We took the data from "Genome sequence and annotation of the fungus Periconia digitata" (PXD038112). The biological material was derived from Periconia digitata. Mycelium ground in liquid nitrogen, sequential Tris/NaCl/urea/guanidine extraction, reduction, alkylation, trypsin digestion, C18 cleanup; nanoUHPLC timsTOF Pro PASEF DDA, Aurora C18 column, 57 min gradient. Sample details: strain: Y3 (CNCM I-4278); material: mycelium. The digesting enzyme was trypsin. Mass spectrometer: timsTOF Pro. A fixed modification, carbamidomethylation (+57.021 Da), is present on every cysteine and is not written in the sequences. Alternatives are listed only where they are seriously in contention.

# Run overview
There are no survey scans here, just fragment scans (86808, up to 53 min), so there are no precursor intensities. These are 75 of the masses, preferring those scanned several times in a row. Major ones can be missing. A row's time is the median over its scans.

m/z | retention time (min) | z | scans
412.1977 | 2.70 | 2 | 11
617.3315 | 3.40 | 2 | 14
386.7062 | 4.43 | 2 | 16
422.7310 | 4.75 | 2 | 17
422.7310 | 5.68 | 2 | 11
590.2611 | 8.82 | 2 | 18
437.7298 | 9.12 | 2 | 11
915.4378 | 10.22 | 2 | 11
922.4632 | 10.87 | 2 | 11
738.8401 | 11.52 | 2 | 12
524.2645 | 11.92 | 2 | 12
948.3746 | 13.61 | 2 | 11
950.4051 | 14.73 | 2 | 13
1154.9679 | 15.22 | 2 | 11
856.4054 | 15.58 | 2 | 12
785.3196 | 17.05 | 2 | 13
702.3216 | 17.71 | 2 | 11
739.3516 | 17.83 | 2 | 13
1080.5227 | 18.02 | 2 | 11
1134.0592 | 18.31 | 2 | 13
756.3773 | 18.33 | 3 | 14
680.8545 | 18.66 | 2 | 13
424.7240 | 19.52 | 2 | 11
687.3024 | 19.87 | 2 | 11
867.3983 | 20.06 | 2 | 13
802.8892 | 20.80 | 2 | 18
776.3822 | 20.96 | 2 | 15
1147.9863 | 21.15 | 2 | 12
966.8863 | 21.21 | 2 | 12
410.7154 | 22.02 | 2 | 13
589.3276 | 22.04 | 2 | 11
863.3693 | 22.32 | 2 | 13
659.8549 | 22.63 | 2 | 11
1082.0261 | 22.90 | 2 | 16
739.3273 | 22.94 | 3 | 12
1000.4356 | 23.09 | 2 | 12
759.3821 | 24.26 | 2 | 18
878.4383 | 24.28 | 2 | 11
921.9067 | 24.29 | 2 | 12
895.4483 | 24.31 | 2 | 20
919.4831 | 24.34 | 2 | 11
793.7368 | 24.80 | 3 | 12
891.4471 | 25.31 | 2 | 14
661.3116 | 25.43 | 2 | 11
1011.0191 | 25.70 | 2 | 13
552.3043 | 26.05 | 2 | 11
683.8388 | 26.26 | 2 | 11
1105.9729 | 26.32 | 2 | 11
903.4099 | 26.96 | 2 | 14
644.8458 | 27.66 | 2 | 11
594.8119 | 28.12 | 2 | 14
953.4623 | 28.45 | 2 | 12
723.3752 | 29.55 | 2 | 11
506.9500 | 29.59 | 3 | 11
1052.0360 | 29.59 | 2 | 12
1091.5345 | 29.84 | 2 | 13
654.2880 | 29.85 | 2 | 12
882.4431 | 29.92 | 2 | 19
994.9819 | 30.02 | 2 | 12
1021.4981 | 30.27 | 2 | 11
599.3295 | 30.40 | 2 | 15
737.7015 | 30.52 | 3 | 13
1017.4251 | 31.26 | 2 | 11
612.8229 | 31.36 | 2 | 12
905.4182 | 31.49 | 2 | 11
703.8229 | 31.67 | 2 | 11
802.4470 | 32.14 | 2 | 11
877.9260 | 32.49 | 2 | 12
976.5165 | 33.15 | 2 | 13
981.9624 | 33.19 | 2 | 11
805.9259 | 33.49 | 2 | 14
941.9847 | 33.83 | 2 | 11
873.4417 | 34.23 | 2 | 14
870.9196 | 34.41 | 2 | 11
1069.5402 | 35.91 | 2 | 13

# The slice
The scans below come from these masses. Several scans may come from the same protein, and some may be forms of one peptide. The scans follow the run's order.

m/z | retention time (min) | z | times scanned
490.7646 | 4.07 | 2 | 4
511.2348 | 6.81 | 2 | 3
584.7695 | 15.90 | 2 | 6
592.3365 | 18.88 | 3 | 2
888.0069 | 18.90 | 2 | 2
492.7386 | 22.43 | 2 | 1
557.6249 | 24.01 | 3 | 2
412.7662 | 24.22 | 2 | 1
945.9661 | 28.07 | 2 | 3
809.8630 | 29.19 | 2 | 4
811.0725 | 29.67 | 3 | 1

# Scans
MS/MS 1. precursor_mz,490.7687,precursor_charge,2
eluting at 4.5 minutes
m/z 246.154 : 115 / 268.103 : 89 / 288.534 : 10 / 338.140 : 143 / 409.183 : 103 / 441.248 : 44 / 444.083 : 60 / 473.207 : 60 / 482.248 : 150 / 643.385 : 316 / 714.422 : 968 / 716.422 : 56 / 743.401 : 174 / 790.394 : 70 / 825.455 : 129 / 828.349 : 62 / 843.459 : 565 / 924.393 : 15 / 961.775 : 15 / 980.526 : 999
Likeliest peptide: HEAAVLNAR
Assignment confidence: highly likely, 90%
Peak labels: 246.15 -> y2; 338.14 -> b3; 409.18 -> b4; 482.25 -> prec-NH3²⁺; 643.39 -> y6; 714.42 -> y7; 825.46 -> y8-H2O; 843.46 -> y8; 980.53 -> prec

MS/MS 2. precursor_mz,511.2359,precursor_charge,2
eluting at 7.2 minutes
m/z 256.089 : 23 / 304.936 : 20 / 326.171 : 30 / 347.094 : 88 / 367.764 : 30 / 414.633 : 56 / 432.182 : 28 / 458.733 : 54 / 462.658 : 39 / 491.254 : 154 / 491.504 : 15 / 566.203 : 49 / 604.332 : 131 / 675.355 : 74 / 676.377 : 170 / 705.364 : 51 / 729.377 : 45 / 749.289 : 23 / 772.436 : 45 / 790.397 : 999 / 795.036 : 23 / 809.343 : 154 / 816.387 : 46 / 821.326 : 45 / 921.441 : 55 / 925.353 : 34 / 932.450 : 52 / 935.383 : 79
Likeliest peptide: ACDALSTQR
Assignment confidence: about even, 50%
Peak labels: 491.25 -> y4; 604.33 -> y5; 790.40 -> y7

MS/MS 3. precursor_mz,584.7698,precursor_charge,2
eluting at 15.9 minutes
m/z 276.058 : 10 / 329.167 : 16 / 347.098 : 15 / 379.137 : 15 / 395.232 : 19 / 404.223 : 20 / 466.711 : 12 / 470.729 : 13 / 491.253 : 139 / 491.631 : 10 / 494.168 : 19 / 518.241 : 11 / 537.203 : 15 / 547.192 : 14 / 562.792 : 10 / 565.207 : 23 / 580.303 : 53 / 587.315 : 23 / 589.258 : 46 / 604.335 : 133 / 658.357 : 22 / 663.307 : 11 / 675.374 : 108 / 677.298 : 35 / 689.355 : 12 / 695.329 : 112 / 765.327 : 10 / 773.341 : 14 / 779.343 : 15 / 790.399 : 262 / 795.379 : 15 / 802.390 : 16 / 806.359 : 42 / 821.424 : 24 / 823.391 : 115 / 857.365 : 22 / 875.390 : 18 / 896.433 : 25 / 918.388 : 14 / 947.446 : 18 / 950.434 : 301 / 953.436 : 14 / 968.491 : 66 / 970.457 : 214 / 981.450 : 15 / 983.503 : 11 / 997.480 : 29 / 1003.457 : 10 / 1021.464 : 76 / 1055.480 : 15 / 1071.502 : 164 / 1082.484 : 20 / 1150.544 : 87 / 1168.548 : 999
Likeliest peptide: FACDALSTQR
Assignment confidence: almost certain, 99%
Peak labels: 347.10 -> internal-ACD; 379.14 -> b3; 404.22 -> y3; 466.71 -> y8-H2O²⁺; 491.25 -> y4; 494.17 -> b4; 547.19 -> b5-H2O; 565.21 -> b5; 587.32 -> y5-NH3; 604.34 -> y5; 658.36 -> y6-NH3; 675.37 -> y6; 765.33 -> b7; 790.40 -> y7; 950.43 -> y8; 1003.46 -> y9-H2O; 1021.46 -> y9

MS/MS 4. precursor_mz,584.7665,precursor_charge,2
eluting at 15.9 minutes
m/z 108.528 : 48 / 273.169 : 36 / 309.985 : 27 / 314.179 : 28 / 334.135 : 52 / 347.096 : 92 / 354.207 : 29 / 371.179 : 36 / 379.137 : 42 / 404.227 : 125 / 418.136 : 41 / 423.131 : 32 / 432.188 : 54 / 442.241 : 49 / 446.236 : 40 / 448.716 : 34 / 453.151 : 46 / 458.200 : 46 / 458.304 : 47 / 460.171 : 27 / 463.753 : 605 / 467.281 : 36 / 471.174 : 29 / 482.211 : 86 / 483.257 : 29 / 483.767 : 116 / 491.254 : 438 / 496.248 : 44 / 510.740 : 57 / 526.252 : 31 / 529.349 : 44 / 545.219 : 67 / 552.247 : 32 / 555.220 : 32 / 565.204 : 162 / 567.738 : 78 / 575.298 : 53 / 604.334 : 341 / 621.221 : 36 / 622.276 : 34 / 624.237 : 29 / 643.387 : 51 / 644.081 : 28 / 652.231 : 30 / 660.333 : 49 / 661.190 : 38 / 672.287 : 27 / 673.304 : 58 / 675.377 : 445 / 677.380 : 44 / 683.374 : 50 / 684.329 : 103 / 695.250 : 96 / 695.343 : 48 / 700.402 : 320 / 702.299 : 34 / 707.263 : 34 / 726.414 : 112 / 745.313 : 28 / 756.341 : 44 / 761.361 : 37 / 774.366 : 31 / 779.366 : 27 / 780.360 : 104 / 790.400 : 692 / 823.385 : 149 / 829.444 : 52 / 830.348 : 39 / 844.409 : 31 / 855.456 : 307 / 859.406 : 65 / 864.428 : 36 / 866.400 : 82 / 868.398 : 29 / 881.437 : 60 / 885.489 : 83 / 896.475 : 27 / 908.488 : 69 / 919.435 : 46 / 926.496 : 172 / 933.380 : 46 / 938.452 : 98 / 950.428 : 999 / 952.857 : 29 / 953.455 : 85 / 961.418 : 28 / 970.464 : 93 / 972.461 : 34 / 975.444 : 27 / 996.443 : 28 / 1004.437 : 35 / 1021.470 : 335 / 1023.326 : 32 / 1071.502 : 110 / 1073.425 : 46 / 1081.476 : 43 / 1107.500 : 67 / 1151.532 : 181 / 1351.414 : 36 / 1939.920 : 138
The same precursor as scan 3 and at about the same time. Recurring here: scan 3's b5, y3, y4, y5, y6, y7, y8 and y9.
Likeliest peptide: FACDALSTQR
Assignment confidence: almost certain, 99%
Peak labels: 379.14 -> b3; 404.23 -> y3; 418.14 -> internal-ACDA; 491.25 -> y4; 565.20 -> b5; 604.33 -> y5; 675.38 -> y6; 790.40 -> y7; 950.43 -> y8; 1004.44 -> y9-NH3; 1021.47 -> y9

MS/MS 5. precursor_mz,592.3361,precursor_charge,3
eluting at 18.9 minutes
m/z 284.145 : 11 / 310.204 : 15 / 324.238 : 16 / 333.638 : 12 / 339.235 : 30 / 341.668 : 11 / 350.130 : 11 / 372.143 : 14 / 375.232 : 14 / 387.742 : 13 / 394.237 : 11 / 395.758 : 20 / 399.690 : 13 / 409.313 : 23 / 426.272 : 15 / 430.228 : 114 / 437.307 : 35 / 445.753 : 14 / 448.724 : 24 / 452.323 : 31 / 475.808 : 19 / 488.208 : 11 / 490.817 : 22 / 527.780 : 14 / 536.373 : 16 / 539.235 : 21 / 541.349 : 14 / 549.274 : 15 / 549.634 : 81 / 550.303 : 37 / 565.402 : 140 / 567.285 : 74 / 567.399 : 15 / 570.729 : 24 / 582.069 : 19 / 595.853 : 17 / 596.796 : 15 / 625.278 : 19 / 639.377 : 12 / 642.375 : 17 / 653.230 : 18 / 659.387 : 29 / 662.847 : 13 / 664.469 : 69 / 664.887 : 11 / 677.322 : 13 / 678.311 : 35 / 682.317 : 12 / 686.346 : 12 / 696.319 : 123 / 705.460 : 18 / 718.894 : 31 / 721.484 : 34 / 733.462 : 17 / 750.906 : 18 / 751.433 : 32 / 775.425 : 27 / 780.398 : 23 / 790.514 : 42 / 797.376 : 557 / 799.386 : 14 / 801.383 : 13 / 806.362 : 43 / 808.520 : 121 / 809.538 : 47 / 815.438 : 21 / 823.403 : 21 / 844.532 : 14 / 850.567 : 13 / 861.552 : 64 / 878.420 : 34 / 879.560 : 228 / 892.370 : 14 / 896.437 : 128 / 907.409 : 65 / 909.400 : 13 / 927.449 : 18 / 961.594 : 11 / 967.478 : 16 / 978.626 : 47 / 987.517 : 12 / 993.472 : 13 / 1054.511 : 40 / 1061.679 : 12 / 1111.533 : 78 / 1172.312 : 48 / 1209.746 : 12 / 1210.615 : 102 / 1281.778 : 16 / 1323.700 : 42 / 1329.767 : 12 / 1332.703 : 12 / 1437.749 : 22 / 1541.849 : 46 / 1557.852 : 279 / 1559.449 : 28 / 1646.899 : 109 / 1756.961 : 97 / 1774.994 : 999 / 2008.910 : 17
Likeliest peptide: KPLIIVGSAVTEHPDAK
Assignment confidence: almost certain, 99%
Peak labels: 284.15 -> y5²⁺; 339.24 -> b3; 395.76 -> b8-H2O²⁺; 430.23 -> y4; 437.31 -> internal-PLII; 448.72 -> y8²⁺; 452.32 -> b4; 536.37 -> internal-PLIIV; 549.27 -> y5-H2O; 549.63 -> y16³⁺; 565.40 -> b5; 567.29 -> y5; 595.85 -> b12-H2O²⁺; 596.80 -> y12-H2O²⁺; 664.47 -> b6; 664.89 -> b13-NH3²⁺; 678.31 -> y6-H2O; 696.32 -> y6; 718.89 -> y14²⁺; 721.48 -> b7; 775.43 -> y15²⁺; 790.51 -> b8-H2O; 797.38 -> y7; 808.52 -> b8; 815.44 -> y16-NH3²⁺; 861.55 -> b9-H2O; 878.42 -> y8-H2O; 879.56 -> b9; 896.44 -> y8; 961.59 -> b10-NH3; 967.48 -> y9; 978.63 -> b10; 1054.51 -> y10; 1061.68 -> b11-H2O; 1111.53 -> y11; 1210.62 -> y12; 1323.70 -> y13; 1557.85 -> b15; 1646.90 -> y16; 1774.99 -> prec

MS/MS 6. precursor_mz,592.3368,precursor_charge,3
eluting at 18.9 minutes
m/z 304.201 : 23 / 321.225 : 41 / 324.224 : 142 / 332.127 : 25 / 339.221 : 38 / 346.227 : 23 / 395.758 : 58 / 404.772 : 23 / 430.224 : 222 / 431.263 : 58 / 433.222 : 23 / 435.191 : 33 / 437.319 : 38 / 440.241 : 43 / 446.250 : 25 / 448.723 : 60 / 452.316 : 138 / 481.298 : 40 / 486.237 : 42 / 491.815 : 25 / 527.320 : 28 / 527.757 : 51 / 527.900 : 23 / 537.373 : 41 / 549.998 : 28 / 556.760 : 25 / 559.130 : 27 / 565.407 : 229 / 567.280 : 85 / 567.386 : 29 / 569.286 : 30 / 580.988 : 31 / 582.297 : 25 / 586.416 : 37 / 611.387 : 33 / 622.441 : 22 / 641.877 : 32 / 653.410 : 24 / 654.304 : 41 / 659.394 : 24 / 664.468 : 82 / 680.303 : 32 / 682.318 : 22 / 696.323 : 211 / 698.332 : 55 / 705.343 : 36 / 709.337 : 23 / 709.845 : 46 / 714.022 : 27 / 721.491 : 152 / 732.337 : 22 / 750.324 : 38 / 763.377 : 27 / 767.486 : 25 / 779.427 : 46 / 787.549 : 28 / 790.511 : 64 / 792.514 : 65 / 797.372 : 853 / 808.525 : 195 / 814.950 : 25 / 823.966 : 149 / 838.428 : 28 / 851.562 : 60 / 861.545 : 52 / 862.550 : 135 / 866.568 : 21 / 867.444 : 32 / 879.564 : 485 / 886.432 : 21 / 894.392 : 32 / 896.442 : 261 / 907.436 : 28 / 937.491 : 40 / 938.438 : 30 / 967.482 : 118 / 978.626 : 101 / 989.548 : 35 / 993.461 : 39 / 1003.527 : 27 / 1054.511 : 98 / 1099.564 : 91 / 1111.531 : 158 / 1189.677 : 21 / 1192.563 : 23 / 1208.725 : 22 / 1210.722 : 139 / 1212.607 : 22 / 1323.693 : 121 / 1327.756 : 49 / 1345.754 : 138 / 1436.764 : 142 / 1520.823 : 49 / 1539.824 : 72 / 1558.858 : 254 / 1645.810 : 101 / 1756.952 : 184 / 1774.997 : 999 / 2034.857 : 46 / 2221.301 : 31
The same precursor as scan 5 and at about the same time. Shared peaks include that scan's y6, y7, y8, y8²⁺, y9, y10, y11 and y13.
Likeliest peptide: KPLIIVGSAVTEHPDAK
Assignment confidence: almost certain, 99%
Peak labels: 321.23 -> b3-H2O; 324.22 -> b6-NH3²⁺; 395.76 -> b8-H2O²⁺; 404.77 -> b8²⁺; 430.22 -> y4; 448.72 -> y8²⁺; 452.32 -> b4; 481.30 -> b10-NH3²⁺; 527.76 -> y10²⁺; 565.41 -> b5; 567.28 -> y5; 664.47 -> b6; 696.32 -> y6; 721.49 -> b7; 779.43 -> b15²⁺; 790.51 -> b8-H2O; 797.37 -> y7; 808.53 -> b8; 814.95 -> b16²⁺; 823.97 -> y16²⁺; 851.56 -> a9; 861.55 -> b9-H2O; 862.55 -> b9-NH3; 879.56 -> b9; 896.44 -> y8; 967.48 -> y9; 978.63 -> b10; 1054.51 -> y10; 1111.53 -> y11; 1208.73 -> b12; 1323.69 -> y13; 1327.76 -> b13-H2O; 1345.75 -> b13; 1436.76 -> y14; 1539.82 -> b15-H2O; 1775.00 -> prec

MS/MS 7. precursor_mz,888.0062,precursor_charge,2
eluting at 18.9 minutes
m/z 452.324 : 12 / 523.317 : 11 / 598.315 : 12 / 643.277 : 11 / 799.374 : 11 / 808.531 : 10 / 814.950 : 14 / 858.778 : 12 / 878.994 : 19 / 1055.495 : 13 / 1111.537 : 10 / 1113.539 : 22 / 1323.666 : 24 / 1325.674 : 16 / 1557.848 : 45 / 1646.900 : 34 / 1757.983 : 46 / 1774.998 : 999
The same neutral mass as scan 6, in a different charge state and at about the same time. The peaks in common include scan 6's b4, b8, b16²⁺, y11 and y13.
Likeliest peptide: KPLIIVGSAVTEHPDAK
Assignment confidence: highly likely, 90%
Peak labels: 452.32 -> b4; 808.53 -> b8; 814.95 -> b16²⁺; 878.99 -> prec-H2O²⁺; 1111.54 -> y11; 1323.67 -> y13; 1557.85 -> b15; 1646.90 -> y16; 1775.00 -> prec

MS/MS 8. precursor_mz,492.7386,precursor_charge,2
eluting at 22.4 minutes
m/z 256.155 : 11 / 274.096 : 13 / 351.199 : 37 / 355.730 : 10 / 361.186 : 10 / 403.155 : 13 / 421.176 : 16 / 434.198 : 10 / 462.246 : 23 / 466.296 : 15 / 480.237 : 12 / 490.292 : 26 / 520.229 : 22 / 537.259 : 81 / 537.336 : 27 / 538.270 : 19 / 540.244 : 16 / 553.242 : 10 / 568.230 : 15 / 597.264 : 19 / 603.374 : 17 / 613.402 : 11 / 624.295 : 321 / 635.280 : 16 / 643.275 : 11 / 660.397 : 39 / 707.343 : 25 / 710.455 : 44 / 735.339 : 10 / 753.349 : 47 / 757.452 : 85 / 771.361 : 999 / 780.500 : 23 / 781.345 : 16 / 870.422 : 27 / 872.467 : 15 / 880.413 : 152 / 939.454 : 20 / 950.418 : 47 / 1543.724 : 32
Likeliest peptide: NVFSGEFGK
Assignment confidence: almost certain, 99%
Peak labels: 351.20 -> y3; 361.19 -> b3; 480.24 -> y4; 520.23 -> y5-NH3; 537.26 -> y5; 624.30 -> y6; 753.35 -> y7-H2O; 771.36 -> y7; 781.35 -> b7; 870.42 -> y8

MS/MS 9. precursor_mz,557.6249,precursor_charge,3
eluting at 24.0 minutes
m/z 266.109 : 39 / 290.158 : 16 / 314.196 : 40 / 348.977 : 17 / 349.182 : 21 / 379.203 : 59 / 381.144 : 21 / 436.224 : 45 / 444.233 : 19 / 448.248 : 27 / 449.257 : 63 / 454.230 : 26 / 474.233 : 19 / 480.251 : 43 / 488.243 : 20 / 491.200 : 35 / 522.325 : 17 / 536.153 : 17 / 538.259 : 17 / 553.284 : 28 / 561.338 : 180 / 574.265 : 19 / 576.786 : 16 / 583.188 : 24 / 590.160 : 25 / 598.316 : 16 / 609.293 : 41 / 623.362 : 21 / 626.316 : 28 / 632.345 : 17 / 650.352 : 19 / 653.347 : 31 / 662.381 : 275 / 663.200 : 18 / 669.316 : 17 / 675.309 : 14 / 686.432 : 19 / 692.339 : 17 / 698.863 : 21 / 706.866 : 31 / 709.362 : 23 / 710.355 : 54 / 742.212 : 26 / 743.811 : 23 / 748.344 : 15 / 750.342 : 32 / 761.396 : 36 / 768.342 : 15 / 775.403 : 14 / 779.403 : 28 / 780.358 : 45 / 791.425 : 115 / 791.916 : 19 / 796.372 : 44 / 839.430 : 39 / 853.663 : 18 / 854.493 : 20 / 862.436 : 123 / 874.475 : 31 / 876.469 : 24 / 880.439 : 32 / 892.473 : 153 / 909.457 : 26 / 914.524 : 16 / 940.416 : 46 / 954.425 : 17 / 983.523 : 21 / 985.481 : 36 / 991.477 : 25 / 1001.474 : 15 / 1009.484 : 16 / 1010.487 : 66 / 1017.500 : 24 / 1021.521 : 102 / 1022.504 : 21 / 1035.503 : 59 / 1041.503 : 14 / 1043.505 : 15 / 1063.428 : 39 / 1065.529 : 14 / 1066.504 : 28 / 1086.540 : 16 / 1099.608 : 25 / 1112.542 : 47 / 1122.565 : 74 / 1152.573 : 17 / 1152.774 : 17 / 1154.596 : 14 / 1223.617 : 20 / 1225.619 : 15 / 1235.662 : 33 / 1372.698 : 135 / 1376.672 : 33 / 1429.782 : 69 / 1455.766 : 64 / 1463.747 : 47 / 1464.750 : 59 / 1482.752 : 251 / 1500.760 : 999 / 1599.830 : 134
Likeliest peptide: AVAGHLTETETLVAMK
Assignment confidence: almost certain, 99%
Peak labels: 349.18 -> y3; 379.20 -> internal-AGHL; 436.22 -> b5; 448.25 -> y4; 561.34 -> y5; 632.35 -> b7-H2O; 650.35 -> b7; 662.38 -> y6; 706.87 -> y13-NH3²⁺; 761.40 -> b8-H2O; 779.40 -> b8; 791.43 -> y7; 791.92 -> y15-NH3²⁺; 862.44 -> b9-H2O; 874.48 -> y8-H2O; 880.44 -> b9; 892.47 -> y8; 991.48 -> b10-H2O; 1009.48 -> b10; 1021.52 -> y9; 1122.57 -> y10; 1223.62 -> b12; 1235.66 -> y11; 1372.70 -> y12; 1482.75 -> y14-H2O; 1500.76 -> y14; 1599.83 -> y15

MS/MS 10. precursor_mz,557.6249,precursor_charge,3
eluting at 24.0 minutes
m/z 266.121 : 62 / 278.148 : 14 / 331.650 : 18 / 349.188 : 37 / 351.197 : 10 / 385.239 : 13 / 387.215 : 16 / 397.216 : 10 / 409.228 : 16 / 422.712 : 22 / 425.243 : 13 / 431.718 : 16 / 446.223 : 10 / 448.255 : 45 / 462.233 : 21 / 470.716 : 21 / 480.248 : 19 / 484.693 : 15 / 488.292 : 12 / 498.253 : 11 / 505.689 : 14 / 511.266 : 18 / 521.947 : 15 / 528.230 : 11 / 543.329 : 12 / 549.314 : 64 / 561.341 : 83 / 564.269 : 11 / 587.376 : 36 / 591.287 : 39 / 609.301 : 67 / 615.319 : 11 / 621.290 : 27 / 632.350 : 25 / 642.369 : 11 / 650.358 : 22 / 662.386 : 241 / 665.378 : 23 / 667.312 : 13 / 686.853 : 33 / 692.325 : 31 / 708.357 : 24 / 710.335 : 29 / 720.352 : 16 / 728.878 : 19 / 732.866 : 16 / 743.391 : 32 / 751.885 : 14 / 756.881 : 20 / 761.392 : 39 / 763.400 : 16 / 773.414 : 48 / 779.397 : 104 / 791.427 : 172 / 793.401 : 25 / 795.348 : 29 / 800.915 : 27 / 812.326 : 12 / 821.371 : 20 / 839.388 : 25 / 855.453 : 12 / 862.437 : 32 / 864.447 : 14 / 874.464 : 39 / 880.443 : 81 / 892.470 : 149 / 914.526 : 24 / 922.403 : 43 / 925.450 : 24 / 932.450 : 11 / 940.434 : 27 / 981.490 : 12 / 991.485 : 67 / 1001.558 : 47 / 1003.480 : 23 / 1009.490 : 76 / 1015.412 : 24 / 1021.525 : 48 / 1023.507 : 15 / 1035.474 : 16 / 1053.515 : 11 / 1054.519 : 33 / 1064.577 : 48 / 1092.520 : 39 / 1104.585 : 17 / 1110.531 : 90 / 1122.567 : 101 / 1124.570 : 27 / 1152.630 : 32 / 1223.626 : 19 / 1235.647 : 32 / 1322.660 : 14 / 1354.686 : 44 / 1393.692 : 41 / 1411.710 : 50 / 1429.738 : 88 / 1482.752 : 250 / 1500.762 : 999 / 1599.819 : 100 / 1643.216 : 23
Same precursor as scan 9 and at about the same time. The peaks in common include that scan's y6, y7, y8, y9, y10, y11, y14 and y15.
Likeliest peptide: AVAGHLTETETLVAMK
Assignment confidence: almost certain, 99%
Peak labels: 266.12 -> internal-AGH; 278.15 -> y2; 349.19 -> y3; 385.24 -> internal-TLVA; 387.22 -> y7-H2O²⁺; 431.72 -> b9-H2O²⁺; 448.26 -> y4; 511.27 -> y9²⁺; 549.31 -> b6; 561.34 -> y5; 632.35 -> b7-H2O; 650.36 -> b7; 662.39 -> y6; 686.85 -> y12²⁺; 761.39 -> b8-H2O; 773.41 -> y7-H2O; 779.40 -> b8; 791.43 -> y7; 862.44 -> b9-H2O; 874.46 -> y8-H2O; 880.44 -> b9; 892.47 -> y8; 981.49 -> a10; 991.49 -> b10-H2O; 1009.49 -> b10; 1021.53 -> y9; 1092.52 -> b11-H2O; 1110.53 -> b11; 1122.57 -> y10; 1223.63 -> b12; 1235.65 -> y11; 1322.66 -> b13; 1354.69 -> y12-H2O; 1411.71 -> y13-H2O; 1429.74 -> y13; 1482.75 -> y14-H2O; 1500.76 -> y14; 1599.82 -> y15

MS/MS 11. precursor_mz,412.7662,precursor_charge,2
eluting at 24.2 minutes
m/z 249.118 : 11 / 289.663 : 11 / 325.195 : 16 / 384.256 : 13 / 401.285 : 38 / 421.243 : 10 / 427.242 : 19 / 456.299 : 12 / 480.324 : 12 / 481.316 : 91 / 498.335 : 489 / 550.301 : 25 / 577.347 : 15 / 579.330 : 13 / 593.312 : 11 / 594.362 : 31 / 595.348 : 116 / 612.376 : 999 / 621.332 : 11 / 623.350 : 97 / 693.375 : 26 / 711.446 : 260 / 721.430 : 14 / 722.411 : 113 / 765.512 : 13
Likeliest peptide: LVNPLIR
Assignment confidence: almost certain, 99%
Peak labels: 384.26 -> y3-NH3; 401.29 -> y3; 481.32 -> y4-NH3; 498.34 -> y4; 595.35 -> y5-NH3; 612.38 -> y5; 711.45 -> y6

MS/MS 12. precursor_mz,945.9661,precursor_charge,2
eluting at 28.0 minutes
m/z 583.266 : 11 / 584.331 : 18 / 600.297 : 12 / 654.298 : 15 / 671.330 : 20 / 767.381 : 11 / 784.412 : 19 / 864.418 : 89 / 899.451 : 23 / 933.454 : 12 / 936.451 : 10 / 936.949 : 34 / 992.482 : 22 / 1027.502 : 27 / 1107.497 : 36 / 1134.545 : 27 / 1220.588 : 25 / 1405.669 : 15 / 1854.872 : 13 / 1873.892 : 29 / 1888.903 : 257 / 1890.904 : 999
Likeliest peptide: LGSDNLALDQPGGSEPIAH
Assignment confidence: highly likely, 90%
Peak labels: 583.27 -> b6-NH3; 600.30 -> b6; 654.30 -> b7-NH3; 671.33 -> b7; 767.38 -> y8; 784.41 -> b8; 864.42 -> y9; 899.45 -> b9; 936.95 -> prec-H2O²⁺; 992.48 -> y10; 1027.50 -> b10; 1107.50 -> y11; 1220.59 -> y12; 1890.90 -> prec

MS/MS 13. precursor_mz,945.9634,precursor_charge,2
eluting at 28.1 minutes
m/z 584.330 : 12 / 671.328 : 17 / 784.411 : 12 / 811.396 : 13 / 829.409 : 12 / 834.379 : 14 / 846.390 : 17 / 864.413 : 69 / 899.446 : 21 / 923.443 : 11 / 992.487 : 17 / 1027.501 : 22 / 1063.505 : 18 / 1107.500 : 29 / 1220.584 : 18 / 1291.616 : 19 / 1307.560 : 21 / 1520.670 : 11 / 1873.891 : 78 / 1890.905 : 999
The same precursor as scan 12 and at about the same time. The peaks in common include scan 12's b7, b8, b9, b10, y9, y10, y11 and y12.
Likeliest peptide: LGSDNLALDQPGGSEPIAH
Assignment confidence: highly likely, 90%
Peak labels: 671.33 -> b7; 784.41 -> b8; 846.39 -> y9-H2O; 864.41 -> y9; 899.45 -> b9; 992.49 -> y10; 1027.50 -> b10; 1107.50 -> y11; 1220.58 -> y12; 1291.62 -> y13; 1890.91 -> prec

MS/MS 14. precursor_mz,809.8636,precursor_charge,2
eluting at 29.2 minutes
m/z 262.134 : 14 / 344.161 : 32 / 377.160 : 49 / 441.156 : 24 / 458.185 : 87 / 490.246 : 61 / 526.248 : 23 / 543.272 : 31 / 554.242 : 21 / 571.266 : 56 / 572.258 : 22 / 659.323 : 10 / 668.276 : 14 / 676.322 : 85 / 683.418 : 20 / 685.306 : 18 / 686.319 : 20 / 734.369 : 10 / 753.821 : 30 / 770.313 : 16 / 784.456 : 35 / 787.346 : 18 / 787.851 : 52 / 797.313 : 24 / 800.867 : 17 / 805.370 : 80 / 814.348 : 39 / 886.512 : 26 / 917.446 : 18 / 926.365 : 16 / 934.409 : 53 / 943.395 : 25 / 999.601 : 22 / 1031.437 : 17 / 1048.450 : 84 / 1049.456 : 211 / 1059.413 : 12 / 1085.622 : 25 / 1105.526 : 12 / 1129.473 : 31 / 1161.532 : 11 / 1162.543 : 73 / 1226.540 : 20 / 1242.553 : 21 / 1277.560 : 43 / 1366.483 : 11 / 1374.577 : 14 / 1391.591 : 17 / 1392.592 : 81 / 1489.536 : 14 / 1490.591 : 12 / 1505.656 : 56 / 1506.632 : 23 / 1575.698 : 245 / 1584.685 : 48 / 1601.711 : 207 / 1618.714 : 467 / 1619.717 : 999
Likeliest peptide: LNDDINEEWIDDK
Assignment confidence: almost certain, 99%
Peak labels: 262.13 -> y2; 377.16 -> y3; 441.16 -> b4-NH3; 458.19 -> b4; 490.25 -> y4; 543.27 -> a5; 554.24 -> b5-NH3; 571.27 -> b5; 572.26 -> y9-H2O²⁺; 668.28 -> b6-NH3; 676.32 -> y5; 685.31 -> b6; 787.35 -> y6-H2O; 797.31 -> b7-NH3; 800.87 -> prec-H2O²⁺; 805.37 -> y6; 814.35 -> b7; 926.37 -> b8-NH3; 934.41 -> y7; 943.40 -> b8; 1031.44 -> y8-NH3; 1048.45 -> y8; 1129.47 -> b9; 1161.53 -> y9; 1242.55 -> b10; 1374.58 -> y11-NH3; 1391.59 -> y11; 1618.71 -> prec

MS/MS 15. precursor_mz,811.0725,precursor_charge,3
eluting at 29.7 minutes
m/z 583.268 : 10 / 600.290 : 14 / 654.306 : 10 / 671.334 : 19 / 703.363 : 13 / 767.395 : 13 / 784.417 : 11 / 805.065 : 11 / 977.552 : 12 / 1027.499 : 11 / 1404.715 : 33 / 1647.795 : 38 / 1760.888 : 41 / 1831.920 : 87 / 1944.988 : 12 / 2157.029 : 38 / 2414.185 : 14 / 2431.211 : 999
Relative to scan 12, this peptide measures about 540.28 Da heavier. Shared peaks include scan 12's b6, b7, b8 and b10. Shifted by that mass: scan 12's y9 to 1404.72 (y14 here), y11 to 1647.80 (y16 here), y12 to 1760.89 (y17 here).
Likeliest peptide: LGSDNLALDQPGGSEPIAHGIDVR
Assignment confidence: highly likely, 90%
Peak labels: 583.27 -> b6-NH3; 600.29 -> b6; 654.31 -> b7-NH3; 671.33 -> b7; 767.40 -> b8-NH3; 784.42 -> b8; 805.07 -> prec-H2O³⁺; 977.55 -> y9; 1027.50 -> b10; 1404.72 -> y14; 1647.80 -> y16; 1760.89 -> y17; 1831.92 -> y18; 1944.99 -> y19; 2157.03 -> y21-NH3; 2431.21 -> prec

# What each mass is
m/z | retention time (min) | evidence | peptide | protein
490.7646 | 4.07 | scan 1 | HEAAVLNAR | NADH-ubiquinone oxidoreductase 78 kDa subunit, mitochondrial (A0A9W4XGM6)
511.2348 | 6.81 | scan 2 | ACDALSTQR (only a guess) | NADH-ubiquinone oxidoreductase 78 kDa subunit, mitochondrial (A0A9W4XGM6), if the peptide is right
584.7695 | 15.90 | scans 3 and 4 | FACDALSTQR | NADH-ubiquinone oxidoreductase 78 kDa subunit, mitochondrial (A0A9W4XGM6)
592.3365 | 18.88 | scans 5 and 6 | KPLIIVGSAVTEHPDAK | NADH-ubiquinone oxidoreductase 78 kDa subunit, mitochondrial (A0A9W4XGM6)
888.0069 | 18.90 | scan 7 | KPLIIVGSAVTEHPDAK | NADH-ubiquinone oxidoreductase 78 kDa subunit, mitochondrial (A0A9W4XGM6)
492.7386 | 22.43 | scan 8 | NVFSGEFGK | NADH-ubiquinone oxidoreductase 78 kDa subunit, mitochondrial (A0A9W4XGM6)
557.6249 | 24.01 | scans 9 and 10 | AVAGHLTETETLVAMK | NADH-ubiquinone oxidoreductase 78 kDa subunit, mitochondrial (A0A9W4XGM6)
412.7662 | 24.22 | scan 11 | LVNPLIR | NADH-ubiquinone oxidoreductase 78 kDa subunit, mitochondrial (A0A9W4XGM6)
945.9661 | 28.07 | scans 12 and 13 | LGSDNLALDQPGGSEPIAH | NADH-ubiquinone oxidoreductase 78 kDa subunit, mitochondrial (A0A9W4XGM6)
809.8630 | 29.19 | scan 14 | LNDDINEEWIDDK | NADH-ubiquinone oxidoreductase 78 kDa subunit, mitochondrial (A0A9W4XGM6)
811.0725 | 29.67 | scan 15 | LGSDNLALDQPGGSEPIAHGIDVR | NADH-ubiquinone oxidoreductase 78 kDa subunit, mitochondrial (A0A9W4XGM6)

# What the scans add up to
- Scans 1, 3, 4, 5, 6, 7, 8, 9, 10, 11, 12, 13, 14 and 15: 9 peptides of NADH-ubiquinone oxidoreductase 78 kDa subunit, mitochondrial (PDIGIT_LOCUS3980, A0A9W4XGM6). These scans cover residues 282-294, 297-313, 346-361, 367-390, 417-425, 462-470 and 477-493 of its 739 residues. Scan 2 may belong here too.